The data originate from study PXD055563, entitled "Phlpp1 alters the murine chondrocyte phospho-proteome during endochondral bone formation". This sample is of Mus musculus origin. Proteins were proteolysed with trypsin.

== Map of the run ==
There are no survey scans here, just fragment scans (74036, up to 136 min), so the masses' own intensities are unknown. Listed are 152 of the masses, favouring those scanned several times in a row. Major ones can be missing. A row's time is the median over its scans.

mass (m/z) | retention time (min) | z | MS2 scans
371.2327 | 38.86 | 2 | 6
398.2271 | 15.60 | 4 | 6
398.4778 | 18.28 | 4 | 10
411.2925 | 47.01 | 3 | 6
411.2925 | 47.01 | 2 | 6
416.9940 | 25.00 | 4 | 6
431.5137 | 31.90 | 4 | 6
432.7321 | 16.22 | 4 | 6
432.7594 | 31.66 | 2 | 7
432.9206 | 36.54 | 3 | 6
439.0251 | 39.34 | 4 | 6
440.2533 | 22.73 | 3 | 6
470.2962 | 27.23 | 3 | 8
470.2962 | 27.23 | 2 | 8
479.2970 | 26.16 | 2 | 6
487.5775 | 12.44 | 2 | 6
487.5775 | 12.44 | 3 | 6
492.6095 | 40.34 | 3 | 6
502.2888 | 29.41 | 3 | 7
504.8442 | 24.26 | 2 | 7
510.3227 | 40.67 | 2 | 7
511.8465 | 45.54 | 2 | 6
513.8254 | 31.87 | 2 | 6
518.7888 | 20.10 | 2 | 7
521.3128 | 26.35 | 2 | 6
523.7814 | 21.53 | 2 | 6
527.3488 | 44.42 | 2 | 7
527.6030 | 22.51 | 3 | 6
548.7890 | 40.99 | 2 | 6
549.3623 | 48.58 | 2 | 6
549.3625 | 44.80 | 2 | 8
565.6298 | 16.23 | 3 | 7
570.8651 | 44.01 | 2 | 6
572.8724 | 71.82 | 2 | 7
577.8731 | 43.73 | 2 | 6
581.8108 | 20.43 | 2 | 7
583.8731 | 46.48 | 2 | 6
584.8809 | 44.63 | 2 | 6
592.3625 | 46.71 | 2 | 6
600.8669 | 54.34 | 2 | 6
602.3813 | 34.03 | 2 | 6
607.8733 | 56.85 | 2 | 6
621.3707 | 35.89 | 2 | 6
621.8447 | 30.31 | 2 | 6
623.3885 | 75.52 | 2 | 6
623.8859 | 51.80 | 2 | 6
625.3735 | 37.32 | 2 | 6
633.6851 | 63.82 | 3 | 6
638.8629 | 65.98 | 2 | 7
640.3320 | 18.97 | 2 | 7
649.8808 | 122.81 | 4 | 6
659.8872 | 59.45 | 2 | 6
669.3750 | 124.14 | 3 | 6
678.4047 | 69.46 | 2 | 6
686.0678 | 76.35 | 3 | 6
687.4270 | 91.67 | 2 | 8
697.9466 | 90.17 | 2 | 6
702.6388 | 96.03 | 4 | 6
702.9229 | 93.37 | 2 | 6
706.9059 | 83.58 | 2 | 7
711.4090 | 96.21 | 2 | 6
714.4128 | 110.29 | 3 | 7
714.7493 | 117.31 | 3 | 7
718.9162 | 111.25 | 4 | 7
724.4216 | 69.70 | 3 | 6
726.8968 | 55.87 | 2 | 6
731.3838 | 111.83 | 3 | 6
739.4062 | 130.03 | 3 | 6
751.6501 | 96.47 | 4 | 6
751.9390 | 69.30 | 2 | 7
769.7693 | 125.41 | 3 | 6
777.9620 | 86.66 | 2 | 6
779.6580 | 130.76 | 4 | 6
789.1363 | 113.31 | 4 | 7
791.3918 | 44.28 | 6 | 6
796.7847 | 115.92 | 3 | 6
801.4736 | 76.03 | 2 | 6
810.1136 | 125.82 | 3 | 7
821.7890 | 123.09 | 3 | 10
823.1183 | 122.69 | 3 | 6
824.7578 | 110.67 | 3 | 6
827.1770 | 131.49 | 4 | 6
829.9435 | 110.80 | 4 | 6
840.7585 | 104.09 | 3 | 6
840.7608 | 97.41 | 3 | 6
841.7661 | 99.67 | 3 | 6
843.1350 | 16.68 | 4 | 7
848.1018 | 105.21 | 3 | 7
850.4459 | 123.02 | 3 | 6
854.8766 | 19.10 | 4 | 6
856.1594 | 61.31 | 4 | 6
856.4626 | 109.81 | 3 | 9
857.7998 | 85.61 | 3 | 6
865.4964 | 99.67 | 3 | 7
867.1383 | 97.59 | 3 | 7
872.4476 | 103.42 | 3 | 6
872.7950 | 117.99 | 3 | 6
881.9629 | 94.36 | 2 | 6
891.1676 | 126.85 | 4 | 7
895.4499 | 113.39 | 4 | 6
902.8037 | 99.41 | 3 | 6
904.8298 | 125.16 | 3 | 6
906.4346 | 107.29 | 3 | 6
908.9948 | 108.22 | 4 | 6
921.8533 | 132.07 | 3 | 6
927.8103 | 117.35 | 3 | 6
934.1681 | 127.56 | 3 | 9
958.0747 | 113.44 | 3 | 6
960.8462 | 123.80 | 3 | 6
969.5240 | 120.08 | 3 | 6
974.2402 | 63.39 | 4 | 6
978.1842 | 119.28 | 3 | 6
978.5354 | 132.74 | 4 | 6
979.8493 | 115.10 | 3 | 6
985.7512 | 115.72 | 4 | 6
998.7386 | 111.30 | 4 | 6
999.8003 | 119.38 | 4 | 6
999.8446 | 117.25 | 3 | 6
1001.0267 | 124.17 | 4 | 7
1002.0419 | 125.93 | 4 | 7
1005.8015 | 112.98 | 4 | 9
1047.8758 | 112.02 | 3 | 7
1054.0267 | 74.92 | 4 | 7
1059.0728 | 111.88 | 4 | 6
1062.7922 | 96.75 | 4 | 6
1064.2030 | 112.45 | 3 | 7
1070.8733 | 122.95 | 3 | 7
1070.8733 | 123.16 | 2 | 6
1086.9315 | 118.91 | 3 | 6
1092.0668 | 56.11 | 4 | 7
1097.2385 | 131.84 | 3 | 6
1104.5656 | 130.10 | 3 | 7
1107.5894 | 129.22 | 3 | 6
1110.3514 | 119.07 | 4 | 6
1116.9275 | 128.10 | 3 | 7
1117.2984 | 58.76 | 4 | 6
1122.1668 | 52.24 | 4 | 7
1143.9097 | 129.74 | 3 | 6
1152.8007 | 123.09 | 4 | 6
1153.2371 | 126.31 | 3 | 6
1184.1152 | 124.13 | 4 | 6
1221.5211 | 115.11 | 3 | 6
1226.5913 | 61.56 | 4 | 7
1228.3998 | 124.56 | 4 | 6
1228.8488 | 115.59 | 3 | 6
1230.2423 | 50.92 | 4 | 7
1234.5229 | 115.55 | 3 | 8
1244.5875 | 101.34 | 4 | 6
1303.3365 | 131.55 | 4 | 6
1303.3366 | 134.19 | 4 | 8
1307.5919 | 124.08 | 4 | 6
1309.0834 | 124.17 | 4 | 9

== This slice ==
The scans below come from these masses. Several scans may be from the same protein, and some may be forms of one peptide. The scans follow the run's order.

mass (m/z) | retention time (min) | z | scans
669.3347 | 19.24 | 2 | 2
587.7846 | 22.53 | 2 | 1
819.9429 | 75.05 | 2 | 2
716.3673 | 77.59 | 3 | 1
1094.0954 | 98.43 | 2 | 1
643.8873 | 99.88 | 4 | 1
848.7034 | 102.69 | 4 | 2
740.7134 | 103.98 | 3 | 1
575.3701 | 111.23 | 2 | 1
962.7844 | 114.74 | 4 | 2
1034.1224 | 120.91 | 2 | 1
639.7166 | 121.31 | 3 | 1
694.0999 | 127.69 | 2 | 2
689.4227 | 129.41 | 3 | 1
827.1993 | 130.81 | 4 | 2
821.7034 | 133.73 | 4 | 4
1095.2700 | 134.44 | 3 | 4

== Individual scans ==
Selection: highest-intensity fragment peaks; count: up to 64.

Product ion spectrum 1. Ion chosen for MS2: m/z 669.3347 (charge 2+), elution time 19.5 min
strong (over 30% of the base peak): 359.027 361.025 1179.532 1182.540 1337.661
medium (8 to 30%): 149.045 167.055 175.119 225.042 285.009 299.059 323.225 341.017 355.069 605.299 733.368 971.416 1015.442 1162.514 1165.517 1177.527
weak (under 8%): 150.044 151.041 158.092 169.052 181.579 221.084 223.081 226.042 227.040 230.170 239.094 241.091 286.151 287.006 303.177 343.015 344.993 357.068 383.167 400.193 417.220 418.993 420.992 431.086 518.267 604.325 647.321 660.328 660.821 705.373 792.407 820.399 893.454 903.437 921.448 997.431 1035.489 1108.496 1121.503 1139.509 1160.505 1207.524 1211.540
Assignments: y1-NH3 158.092 | y1 175.119 | y2-NH3 286.151 | y2 303.177 | y3-NH3 400.193 | y3 417.220 | y4 518.267 | b3 604.325 | y5 605.299 | p-H2O++ 660.328 | p-NH3++ 660.821 | a4 705.373 | b4 733.368 | a5 792.407 | b5 820.399 | a6 893.454 | b6-H2O 903.437 | b6 921.448 | b7 1035.489 | p 1337.661
Proposed peptide: [+304.2071]-Q[-17.0265]TSESTNQR [35%]

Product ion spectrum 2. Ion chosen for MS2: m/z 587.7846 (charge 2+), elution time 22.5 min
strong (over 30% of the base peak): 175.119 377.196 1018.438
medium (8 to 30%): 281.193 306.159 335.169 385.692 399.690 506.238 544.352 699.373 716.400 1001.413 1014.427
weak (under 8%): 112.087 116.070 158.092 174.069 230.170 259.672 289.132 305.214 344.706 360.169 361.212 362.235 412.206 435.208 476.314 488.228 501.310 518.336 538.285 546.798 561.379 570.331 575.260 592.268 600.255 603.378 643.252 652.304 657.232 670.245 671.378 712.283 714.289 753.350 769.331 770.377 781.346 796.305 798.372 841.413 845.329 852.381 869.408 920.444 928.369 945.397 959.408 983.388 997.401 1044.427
Assignments: imm(R-NH3) 112.087 | y1-NH3 158.092 | y1 175.119 | y2-NH3 289.132 | cleaved tag 305.214 | y2 306.159 | y3-NH3 360.169 | b1 362.235 | y3 377.196 | b4++ 399.690 | b5++ 435.208 | y4-H2O 488.228 | b2-NH3 501.310 | y4 506.238 | b2 518.336 | b3-NH3 652.304 | y5 657.232 | a4 770.377 | b4-NH3 781.346 | y6-NH3 796.305 | b4 798.372 | a5 841.413 | b5-NH3 852.381 | b5 869.408
Proposed peptide: [+304.2071]-GRC[+47.9847]EAMR [90%]

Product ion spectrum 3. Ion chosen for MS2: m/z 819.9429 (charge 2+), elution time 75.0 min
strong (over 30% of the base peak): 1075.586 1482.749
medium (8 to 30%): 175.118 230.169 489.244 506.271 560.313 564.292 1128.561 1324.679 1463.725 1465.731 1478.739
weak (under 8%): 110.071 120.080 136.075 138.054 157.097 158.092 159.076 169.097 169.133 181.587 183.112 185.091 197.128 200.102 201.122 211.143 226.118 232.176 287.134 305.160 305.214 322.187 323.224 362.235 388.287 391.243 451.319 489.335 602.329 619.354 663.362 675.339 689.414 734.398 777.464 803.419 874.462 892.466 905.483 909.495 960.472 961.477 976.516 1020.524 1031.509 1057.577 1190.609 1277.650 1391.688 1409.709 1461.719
Assignments: imm(F) 120.080 | y1-NH3 158.092 | y1 175.118 | int SAQ 287.134 | y2-NH3 305.160 | cleaved tag 305.214 | y2 322.187 | b1 362.235 | y4-NH3 489.244 | y4 506.271 | b3 564.292 | y5-NH3 602.329 | y5 619.354 | b4 663.362 | b5 734.398 | b6-H2O 803.419 | b7-H2O 874.462 | b7 892.466 | y8 905.483 | y9 976.516 | b8 1020.524 | y10-H2O 1057.577 | y10 1075.586 | y11 1190.609 | y12 1277.650
Proposed peptide: [+304.2071]-GSDVASAQLPSFR [99%]

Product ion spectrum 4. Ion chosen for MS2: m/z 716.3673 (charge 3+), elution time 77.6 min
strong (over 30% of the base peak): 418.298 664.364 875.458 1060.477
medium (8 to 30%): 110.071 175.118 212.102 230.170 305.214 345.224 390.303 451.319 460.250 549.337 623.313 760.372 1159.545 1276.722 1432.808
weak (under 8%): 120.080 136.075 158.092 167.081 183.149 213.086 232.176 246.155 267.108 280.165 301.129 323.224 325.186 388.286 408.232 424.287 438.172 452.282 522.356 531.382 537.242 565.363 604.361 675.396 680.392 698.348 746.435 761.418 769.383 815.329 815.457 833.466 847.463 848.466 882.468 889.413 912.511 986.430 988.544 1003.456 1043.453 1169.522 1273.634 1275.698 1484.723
Assignments: imm(H) 110.071 | imm(Y) 136.075 | y1-NH3 158.092 | y1 175.118 | int PN 212.102 | int DP 213.086 | y2 246.155 | int EH 267.108 | int HY 301.129 | cleaved tag 305.214 | int PNI 325.186 | y3 345.224 | a1 390.303 | b1 418.298 | int GNEH 438.172 | y4 460.250 | b2 549.337 | y5 623.313 | b3 664.364 | y6 760.372 | b4 761.418 | a5 847.463 | b5 875.458 | y7 889.413 | y8-NH3 986.430 | b6 988.544 | y8 1003.456 | y9-NH3 1043.453 | y9 1060.477 | y10 1159.545
Proposed peptide: [+304.2071]-IMDPNIVGNEHYDVAR [99%]
Probably co-isolated: [+304.2071]-VEAAASPIAEAAANQK[+304.2071] [z=3] - y1 451.319 | b3 604.361 | b4 675.396 | b5 746.435 | b6 833.466

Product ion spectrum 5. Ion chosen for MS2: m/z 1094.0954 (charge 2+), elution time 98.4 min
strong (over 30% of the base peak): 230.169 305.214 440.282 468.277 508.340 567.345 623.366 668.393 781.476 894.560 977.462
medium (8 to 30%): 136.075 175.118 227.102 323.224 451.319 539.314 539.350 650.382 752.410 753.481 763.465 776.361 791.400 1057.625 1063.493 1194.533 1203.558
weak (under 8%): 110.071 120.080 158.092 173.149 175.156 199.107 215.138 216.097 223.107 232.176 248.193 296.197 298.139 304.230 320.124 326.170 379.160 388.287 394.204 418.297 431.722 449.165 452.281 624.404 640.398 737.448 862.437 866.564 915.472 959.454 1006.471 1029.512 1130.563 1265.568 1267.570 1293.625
Assignments: imm(Y) 136.075 | int TL 215.138 | int TN 216.097 | cleaved tag 305.214 | int YTN 379.160 | a1 440.282 | y1 451.319 | b1 468.277 | y2 508.340 | a2 539.350 | b2 567.345 | y3 623.366 | a3 640.398 | b3-H2O 650.382 | b3 668.393 | y4 752.410 | a4 753.481 | b4-H2O 763.465 | b4 781.476 | a5 866.564 | b5 894.560 | y5 915.472 | y6 1029.512 | b6 1057.625 | y7 1130.563 | y8 1293.625
Proposed peptide: [+304.2071]-YVTLIYTNYEN[+0.9840]GK[+304.2071] [99%]

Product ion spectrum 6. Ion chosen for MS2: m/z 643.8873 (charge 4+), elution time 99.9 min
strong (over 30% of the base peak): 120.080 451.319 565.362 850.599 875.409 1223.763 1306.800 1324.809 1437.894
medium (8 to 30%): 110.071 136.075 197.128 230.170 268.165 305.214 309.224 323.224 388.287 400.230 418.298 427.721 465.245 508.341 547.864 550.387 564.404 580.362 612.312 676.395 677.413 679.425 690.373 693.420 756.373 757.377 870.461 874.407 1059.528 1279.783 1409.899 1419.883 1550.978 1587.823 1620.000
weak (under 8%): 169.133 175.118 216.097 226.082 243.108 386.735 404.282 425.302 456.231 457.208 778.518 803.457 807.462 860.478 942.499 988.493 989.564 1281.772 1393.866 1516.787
Assignments: imm(F) 120.080 | int SQ 216.097 | int QN 243.108 | cleaved tag 305.214 | b1 418.298 | y1 451.319 | y2 508.341 | b4++ 547.864 | y3 565.362 | y4-NH3 676.395 | y4 693.420 | y5 807.462 | b2 850.599 | b5 1223.763 | b6-H2O 1306.800 | b6 1324.809 | a7 1409.899 | b7-H2O 1419.883 | b7 1437.894 | b8 1550.978 | b9-H2O 1620.000
Proposed peptide: [+304.2071]-LK[+304.2071]PFETLLSQNQGGK[+304.2071] [99%]

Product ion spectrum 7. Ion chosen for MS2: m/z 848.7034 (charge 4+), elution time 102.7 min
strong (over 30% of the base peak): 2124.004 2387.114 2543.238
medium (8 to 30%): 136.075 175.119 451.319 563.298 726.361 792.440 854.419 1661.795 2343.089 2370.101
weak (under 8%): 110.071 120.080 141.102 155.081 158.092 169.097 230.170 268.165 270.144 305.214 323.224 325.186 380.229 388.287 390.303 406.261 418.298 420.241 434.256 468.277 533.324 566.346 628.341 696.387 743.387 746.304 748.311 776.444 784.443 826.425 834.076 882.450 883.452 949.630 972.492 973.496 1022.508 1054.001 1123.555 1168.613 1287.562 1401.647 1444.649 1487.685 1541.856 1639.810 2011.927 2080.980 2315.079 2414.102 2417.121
Assignments: imm(F) 120.080 | imm(Y) 136.075 | int PGL 268.165 | int PAT 270.144 | cleaved tag 305.214 | int PGLG 325.186 | a1 406.261 | b1 434.256 | y1 451.319 | b2 563.298 | y2 566.346 | b3 726.361 | int EVK[+304.2071]D 776.444 | y8++ 784.443 | y4 792.440 | a4 826.425 | b4 854.419 | b6 1022.508 | b7 1123.555
Proposed peptide: [+304.2071]-EEYQPATPGLGMFVEVK[+304.2071]DPEDK[+304.2071] [90%]

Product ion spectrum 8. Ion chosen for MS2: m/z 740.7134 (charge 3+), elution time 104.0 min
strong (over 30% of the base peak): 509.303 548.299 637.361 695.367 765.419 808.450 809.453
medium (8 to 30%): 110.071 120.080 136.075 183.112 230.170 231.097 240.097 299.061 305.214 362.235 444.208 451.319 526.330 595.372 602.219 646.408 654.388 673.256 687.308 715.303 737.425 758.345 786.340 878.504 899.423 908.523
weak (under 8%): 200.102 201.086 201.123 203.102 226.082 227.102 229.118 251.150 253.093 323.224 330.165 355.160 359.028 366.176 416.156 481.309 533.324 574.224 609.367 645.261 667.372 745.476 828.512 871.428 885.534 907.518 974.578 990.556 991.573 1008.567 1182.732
Assignments: imm(H) 110.071 | imm(F) 120.080 | imm(Y) 136.075 | y2-H2O 200.102 | y2-NH3 201.086 | cleaved tag 305.214 | int PEQ 355.160 | b1 362.235 | int DHL 366.176 | int YDH 416.156 | y4 444.208 | a2 481.309 | b2 509.303 | a3 609.367 | b3 637.361 | a4 737.425 | b4 765.419 | b5 878.504
Proposed peptide: [+304.2071]-GFQQILAGEYDHLPEQA [90%]

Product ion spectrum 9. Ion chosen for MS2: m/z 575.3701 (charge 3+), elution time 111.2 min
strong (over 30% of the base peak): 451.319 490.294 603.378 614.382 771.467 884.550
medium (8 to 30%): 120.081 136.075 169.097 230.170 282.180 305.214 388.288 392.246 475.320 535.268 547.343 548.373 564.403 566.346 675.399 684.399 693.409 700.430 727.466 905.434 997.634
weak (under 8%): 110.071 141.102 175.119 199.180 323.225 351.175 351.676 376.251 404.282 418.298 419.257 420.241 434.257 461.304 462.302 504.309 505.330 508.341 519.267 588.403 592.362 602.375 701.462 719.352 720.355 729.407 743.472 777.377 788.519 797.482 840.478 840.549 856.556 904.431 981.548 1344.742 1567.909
Assignments: imm(Y) 136.075 | int PA-CO 141.102 | int PA 169.097 | int ALP 282.180 | cleaved tag 305.214 | b1 419.257 | y1 451.319 | a2 462.302 | b2 490.294 | b3 603.378 | y2 614.382 | b4 700.430 | y3 727.466 | a5 743.472 | b5 771.467 | y4 840.549 | a6 856.556 | b6 884.550 | b7 997.634
Proposed peptide: [+304.2071]-NALPALLIYK[+304.2071] [99%]

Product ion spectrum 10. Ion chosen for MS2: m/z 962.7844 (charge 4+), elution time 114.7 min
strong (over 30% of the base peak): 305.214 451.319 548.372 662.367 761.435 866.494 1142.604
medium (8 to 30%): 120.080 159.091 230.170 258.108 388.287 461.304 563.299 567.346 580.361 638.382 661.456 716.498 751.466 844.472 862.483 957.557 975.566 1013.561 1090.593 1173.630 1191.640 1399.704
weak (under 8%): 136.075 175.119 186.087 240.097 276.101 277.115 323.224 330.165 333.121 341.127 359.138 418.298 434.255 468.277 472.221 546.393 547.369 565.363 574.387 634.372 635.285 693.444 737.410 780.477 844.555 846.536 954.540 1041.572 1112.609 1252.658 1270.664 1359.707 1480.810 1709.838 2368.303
Assignments: imm(Y) 136.075 | imm(W) 159.091 | int QG 186.087 | int M[+15.9949]Q 276.101 | cleaved tag 305.214 | int TID 330.165 | int M[+15.9949]QG 333.121 | int PTC[+57.0215]-H2O 341.127 | int PTC[+57.0215] 359.138 | b1 434.255 | y1 451.319 | int PTC[+57.0215]L 472.221 | int LK[+304.2071] 546.393 | y2 548.372 | b2 563.299 | a3 634.372 | int PTC[+57.0215]LY 635.285 | y11+++ 638.382 | y3 661.456 | b3 662.367 | int GLLK[+304.2071] 716.498 | b4 761.435 | b5-H2O 844.472 | y5 846.536 | b5 862.483 | b6-H2O 957.557 | b6 975.566 | b7 1090.593 | b8-H2O 1173.630 | b8 1191.640 | b9-H2O 1359.707 | y10 1480.810 | b12 1709.838 | b15 2368.303
Proposed peptide: [+304.2071]-EEVVTIDTWM[+15.9949]QGLLK[+304.2071]PTC[+57.0215]LYGQLPK[+304.2071] [99%]

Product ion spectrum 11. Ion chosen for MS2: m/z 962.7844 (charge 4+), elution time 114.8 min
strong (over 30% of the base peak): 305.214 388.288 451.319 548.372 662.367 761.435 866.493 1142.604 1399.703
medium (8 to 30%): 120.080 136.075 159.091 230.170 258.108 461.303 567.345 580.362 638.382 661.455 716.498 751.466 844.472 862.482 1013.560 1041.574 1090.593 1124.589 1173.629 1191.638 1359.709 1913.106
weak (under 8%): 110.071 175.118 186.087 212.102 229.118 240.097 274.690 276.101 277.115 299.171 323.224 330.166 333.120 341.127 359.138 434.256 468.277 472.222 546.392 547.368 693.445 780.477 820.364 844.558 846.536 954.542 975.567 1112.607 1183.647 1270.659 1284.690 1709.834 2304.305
Same precursor as scan 10 and at about the same time. The peaks in common include that scan's b7, b8, b12, y1, y2, y3, y5 and y11+++.
Assignments: imm(Y) 136.075 | imm(W) 159.091 | int QG 186.087 | int EV 229.118 | y2++ 274.690 | int M[+15.9949]Q 276.101 | int QGL 299.171 | cleaved tag 305.214 | int TID 330.166 | int M[+15.9949]QG 333.120 | int PTC[+57.0215]-H2O 341.127 | int PTC[+57.0215] 359.138 | b1 434.256 | y1 451.319 | int PTC[+57.0215]L 472.222 | int LK[+304.2071] 546.392 | y2 548.372 | y11+++ 638.382 | y3 661.455 | b3 662.367 | int GLLK[+304.2071] 716.498 | b4 761.435 | b5-H2O 844.472 | y5 846.536 | b5 862.482 | b6 975.567 | b7 1090.593 | b8-H2O 1173.629 | b8 1191.638 | b9-H2O 1359.709 | b12 1709.834 | y11 1913.106 | b15-CH4SO 2304.305
Proposed peptide: [+304.2071]-EEVVTIDTWM[+15.9949]QGLLK[+304.2071]PTC[+57.0215]LYGQLPK[+304.2071] [99%]

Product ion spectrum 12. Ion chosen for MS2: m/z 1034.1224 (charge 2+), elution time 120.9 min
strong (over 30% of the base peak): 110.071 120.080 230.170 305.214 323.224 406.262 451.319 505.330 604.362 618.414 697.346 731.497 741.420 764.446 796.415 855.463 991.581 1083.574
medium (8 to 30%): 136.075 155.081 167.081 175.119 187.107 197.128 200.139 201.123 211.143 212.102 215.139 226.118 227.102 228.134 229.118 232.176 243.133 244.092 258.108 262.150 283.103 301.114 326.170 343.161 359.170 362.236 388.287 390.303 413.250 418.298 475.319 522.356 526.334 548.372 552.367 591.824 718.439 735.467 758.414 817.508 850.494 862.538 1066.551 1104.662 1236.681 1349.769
Assignments: cleaved tag 305.214 | int IN[+0.9840]N 343.161 | b1 406.262 | y1 451.319 | b2 505.330 | y2 522.356 | b3 618.414 | y4-NH3 718.439 | b4 731.497 | y4 735.467 | y5 850.494 | b5 862.538 | b6 991.581 | b7 1104.662
Proposed peptide: [+304.2071]-TVLIMELIN[+0.9840]NVAK[+304.2071] [99%]

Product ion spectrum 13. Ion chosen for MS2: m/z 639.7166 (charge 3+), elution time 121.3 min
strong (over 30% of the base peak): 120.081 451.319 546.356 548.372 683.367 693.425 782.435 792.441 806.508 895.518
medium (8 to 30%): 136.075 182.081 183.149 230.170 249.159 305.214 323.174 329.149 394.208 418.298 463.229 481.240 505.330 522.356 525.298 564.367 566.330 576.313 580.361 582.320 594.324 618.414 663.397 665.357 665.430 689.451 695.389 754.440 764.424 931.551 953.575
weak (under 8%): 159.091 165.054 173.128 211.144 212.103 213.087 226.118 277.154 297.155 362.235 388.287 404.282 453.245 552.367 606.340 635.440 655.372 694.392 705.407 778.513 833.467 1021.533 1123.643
Assignments: imm(F) 120.081 | cleaved tag 305.214 | b1 418.298 | y1 451.319 | b2 546.356 | y2 548.372 | y3 663.397 | a3 665.430 | b3 693.425 | a4 778.513 | b4 806.508 | b5 953.575 | b7-H2O 1123.643
Proposed peptide: [+304.2071]-LQFIFTSIDPK[+304.2071] [99%]

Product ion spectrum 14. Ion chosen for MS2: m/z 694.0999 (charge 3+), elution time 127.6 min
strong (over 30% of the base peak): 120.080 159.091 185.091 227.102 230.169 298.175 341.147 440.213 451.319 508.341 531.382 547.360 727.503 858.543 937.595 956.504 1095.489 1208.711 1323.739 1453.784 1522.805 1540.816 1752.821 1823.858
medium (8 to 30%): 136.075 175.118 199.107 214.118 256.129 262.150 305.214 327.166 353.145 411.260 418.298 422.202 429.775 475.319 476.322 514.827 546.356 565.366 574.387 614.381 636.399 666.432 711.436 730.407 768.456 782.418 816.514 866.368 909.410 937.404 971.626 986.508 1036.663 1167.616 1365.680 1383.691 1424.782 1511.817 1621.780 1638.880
Assignments: imm(F) 120.080 | cleaved tag 305.214 | b1 418.298 | y1 451.319 | y2 508.341 | b2 531.382 | y3 636.399 | b4 727.503 | b5 858.543 | b6 971.626
Proposed peptide: [+304.2071]-LIPVMLGGVFIQGK[+304.2071] [99%]

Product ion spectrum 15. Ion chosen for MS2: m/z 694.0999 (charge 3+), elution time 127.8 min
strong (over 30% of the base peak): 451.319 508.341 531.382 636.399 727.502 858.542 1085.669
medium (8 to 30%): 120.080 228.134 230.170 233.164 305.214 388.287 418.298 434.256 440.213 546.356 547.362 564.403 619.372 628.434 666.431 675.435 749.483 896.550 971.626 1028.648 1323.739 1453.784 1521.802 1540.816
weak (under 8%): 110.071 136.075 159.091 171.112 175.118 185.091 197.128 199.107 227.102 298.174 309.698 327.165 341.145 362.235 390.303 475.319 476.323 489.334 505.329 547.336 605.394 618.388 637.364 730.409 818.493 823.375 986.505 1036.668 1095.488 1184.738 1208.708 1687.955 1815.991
Same precursor as scan 14 and at about the same time. Shared peaks include that scan's b1, b2, b4, b5, b6, y1, y2 and y3.
Assignments: imm(F) 120.080 | int LG 171.112 | int PV 197.128 | int LGG 228.134 | cleaved tag 305.214 | a1 390.303 | b1 418.298 | y1 451.319 | y2 508.341 | b2 531.382 | y3-H2O 618.388 | y3-NH3 619.372 | b3 628.434 | y3 636.399 | b4 727.502 | y4 749.483 | b5 858.542 | y5 896.550 | b6 971.626 | b7 1028.648 | b8 1085.669 | b9 1184.738
Proposed peptide: [+304.2071]-LIPVMLGGVFIQGK[+304.2071] [99%]

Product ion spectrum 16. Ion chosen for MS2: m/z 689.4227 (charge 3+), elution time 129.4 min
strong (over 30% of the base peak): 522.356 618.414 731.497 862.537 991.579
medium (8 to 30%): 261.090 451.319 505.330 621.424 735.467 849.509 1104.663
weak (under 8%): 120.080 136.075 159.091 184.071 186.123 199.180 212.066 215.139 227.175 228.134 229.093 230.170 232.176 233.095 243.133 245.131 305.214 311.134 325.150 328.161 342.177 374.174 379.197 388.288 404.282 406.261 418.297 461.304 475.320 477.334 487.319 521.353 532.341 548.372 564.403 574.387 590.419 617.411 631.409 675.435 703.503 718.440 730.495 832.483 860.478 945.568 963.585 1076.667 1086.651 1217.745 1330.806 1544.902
Against scan 12, this peptide measures about 0.98 Da lighter. The peaks in common include that scan's b3, b4, b5, b6, b7, y1, y2 and y4. Shifted by that mass: that scan's y5 to 849.509.
Assignments: int LI-CO 199.180 | int EL-CO 215.139 | int LI 227.175 | int IN 228.134 | int NN 229.093 | int ME-CO 233.095 | int EL 243.133 | int IM 245.131 | int ME 261.090 | cleaved tag 305.214 | int NNV 328.161 | int INN 342.177 | int IME 374.174 | b1 406.261 | y1 451.319 | a2 477.334 | b2-H2O 487.319 | b2 505.330 | y2 522.356 | a3 590.419 | b3 618.414 | y3 621.424 | a4 703.503 | y4-NH3 718.440 | b4 731.497 | y4 735.467 | y5-NH3 832.483 | y5 849.509 | b5 862.537 | y6-NH3 945.568 | a6 963.585 | b6 991.579 | a7 1076.667 | b7-H2O 1086.651 | b7 1104.663 | b8 1217.745 | b11 1544.902
Proposed peptide: [+304.2071]-TVLIMELINNVAK[+304.2071] [99%]

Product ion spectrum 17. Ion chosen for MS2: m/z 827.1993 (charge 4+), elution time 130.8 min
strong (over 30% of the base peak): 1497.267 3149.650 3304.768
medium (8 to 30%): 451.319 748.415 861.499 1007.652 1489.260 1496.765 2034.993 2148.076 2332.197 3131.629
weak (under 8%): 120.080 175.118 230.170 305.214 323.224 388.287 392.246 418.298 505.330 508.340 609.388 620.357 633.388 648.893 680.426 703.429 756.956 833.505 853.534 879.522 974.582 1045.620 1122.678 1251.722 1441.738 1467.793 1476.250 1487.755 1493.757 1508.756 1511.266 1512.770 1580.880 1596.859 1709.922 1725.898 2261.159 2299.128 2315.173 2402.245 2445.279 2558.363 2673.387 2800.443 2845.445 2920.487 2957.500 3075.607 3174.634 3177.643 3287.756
Assignments: y1 175.118 | cleaved tag 305.214 | b1 392.246 | b2 505.330 | b3 633.388 | b4 748.415 | a5 833.505 | b5 861.499 | b6 974.582 | y6 1007.652 | b7 1045.620 | y7 1122.678 | y8 1251.722 | y10 1467.793 | y11 1580.880 | b12 1596.859 | y12 1709.922 | b13 1725.898 | y15 2034.993 | y16 2148.076 | y17 2261.159 | b18 2299.128 | y18-NH3 2315.173 | y18 2332.197 | y19 2445.279 | y20 2558.363 | y21 2673.387
Proposed peptide: [+304.2071]-SLQDIIAILGMDELSEEDK[+304.2071]LTVSR with a sodium ion in place of a proton (+21.982 Da); the site is not settled [90%]

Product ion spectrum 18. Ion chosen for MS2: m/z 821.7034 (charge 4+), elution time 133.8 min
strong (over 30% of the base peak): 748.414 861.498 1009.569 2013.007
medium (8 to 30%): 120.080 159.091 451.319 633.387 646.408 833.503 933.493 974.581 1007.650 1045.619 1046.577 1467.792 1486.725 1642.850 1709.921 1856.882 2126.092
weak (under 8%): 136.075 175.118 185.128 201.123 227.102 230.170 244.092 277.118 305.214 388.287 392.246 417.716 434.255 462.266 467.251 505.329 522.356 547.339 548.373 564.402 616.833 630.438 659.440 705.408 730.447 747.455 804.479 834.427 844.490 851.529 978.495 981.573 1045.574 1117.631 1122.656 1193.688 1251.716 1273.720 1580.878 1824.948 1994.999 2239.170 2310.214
Compared with scan 17, this peptide measures about 21.98 Da lighter. The peaks in common include scan 17's b6, b7, y1, y6, y8, y10, y11 and y12. Moved by the same mass: that scan's y15 to 2013.007, y16 to 2126.092, y17 to 2239.170, y18 to 2310.214.
Assignments: y1 175.118 | int IA 185.128 | int LS 201.123 | int QD 244.092 | cleaved tag 305.214 | b1 392.246 | y4 462.266 | b2 505.329 | b3 633.387 | b4 748.414 | a5 833.503 | b5 861.498 | b6 974.581 | y14++ 978.495 | y6 1007.650 | b7 1045.619 | y8 1251.716 | y10 1467.792 | y11 1580.878 | y12 1709.921 | y13 1824.948 | y15-H2O 1994.999 | y15 2013.007 | y16 2126.092 | y17 2239.170 | y18 2310.214
Proposed peptide: [+304.2071]-SLQDIIAILGMDELSEEDK[+304.2071]LTVSR [99%]

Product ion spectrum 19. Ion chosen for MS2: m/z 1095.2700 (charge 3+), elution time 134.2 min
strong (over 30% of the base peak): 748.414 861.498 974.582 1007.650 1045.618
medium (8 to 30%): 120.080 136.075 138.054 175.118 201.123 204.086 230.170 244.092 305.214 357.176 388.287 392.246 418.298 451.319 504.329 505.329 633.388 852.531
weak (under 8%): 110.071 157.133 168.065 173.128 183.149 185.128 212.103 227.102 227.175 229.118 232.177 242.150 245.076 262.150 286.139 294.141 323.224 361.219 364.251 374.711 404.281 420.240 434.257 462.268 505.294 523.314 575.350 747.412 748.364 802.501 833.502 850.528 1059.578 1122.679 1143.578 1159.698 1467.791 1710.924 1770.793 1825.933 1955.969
The same neutral mass as scan 18, in a different charge state and at about the same time. The peaks in common include scan 18's b4, b5, b6, b7, y1, y4, y6 and y10.
Assignments: int IA-CO 157.133 | int LS-CO 173.128 | y1 175.118 | int IA 185.128 | int LS 201.123 | int II 227.175 | int DI 229.118 | int LQ 242.150 | int QD 244.092 | int DE 245.076 | y2 262.150 | cleaved tag 305.214 | int LQD 357.176 | y3 361.219 | a1 364.251 | b1 392.246 | y4 462.268 | y6++ 504.329 | b2 505.329 | y5 575.350 | b3 633.388 | b4 748.414 | a5 833.502 | b5 861.498 | b6 974.582 | y6 1007.650 | b7 1045.618 | y7 1122.679 | y10 1467.791
Proposed peptide: [+304.2071]-SLQDIIAILGMDELSEEDK[+304.2071]LTVSR [99%]

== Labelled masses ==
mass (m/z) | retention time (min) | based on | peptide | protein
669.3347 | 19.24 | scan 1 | [+304.2071]-Q[-17.0265]TSESTNQR (only a guess) | Tmed9, if the peptide is right
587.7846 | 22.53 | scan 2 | [+304.2071]-GRC[+47.9847]EAMR | Gstp1 (or a close relative)
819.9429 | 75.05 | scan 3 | [+304.2071]-GSDVASAQLPSFR | Spout1
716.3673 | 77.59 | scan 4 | [+304.2071]-IMDPNIVGNEHYDVAR | Atp5f1b
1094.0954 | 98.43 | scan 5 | [+304.2071]-YVTLIYTNYEN[+0.9840]GK[+304.2071] | Gstp1
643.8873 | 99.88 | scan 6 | [+304.2071]-LK[+304.2071]PFETLLSQNQGGK[+304.2071] | Gstp1 (or a close relative)
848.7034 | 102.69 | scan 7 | [+304.2071]-EEYQPATPGLGMFVEVK[+304.2071]DPEDK[+304.2071] | Tmed9
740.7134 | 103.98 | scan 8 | [+304.2071]-GFQQILAGEYDHLPEQA | Atp5f1b
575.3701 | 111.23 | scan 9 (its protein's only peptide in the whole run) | [+304.2071]-NALPALLIYK[+304.2071] | Pdcl (rests on one peptide)
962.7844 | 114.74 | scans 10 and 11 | [+304.2071]-EEVVTIDTWM[+15.9949]QGLLK[+304.2071]PTC[+57.0215]LYGQLPK[+304.2071] | Gstp1 (or a close relative)
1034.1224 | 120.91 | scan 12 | [+304.2071]-TVLIMELIN[+0.9840]NVAK[+304.2071] | Atp5f1b
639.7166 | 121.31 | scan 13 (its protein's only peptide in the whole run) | [+304.2071]-LQFIFTSIDPK[+304.2071] | Spc25 (rests on one peptide)
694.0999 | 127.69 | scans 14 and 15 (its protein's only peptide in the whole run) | [+304.2071]-LIPVMLGGVFIQGK[+304.2071] | Slc35b3 (rests on one peptide)
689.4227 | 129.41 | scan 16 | [+304.2071]-TVLIMELINNVAK[+304.2071] | Atp5f1b
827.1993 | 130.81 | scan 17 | [+304.2071]-SLQDIIAILGMDELSEEDK[+304.2071]LTVSR with a sodium ion in place of a proton (+21.982 Da) (unlocalised) | Atp5f1b
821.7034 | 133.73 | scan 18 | [+304.2071]-SLQDIIAILGMDELSEEDK[+304.2071]LTVSR | Atp5f1b
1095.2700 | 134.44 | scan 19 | [+304.2071]-SLQDIIAILGMDELSEEDK[+304.2071]LTVSR | Atp5f1b

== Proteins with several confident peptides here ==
- Scans 2, 5, 6, 10 and 11: 4 peptides of Glutathione S-transferase P 1 (Gstp1, P19157). These scans cover residues 13-19, 31-55, 104-116 and 127-141 of its 210 residues. 3 of the peptides could also come from a close relative.
- Scans 4, 8, 12, 16, 17, 18 and 19: 4 peptides of ATP synthase F(1) complex catalytic subunit beta, mitochondrial (Atp5f1b, P56480). These scans cover residues 213-225, 407-422, 433-456 and 490-506 of its 529 residues.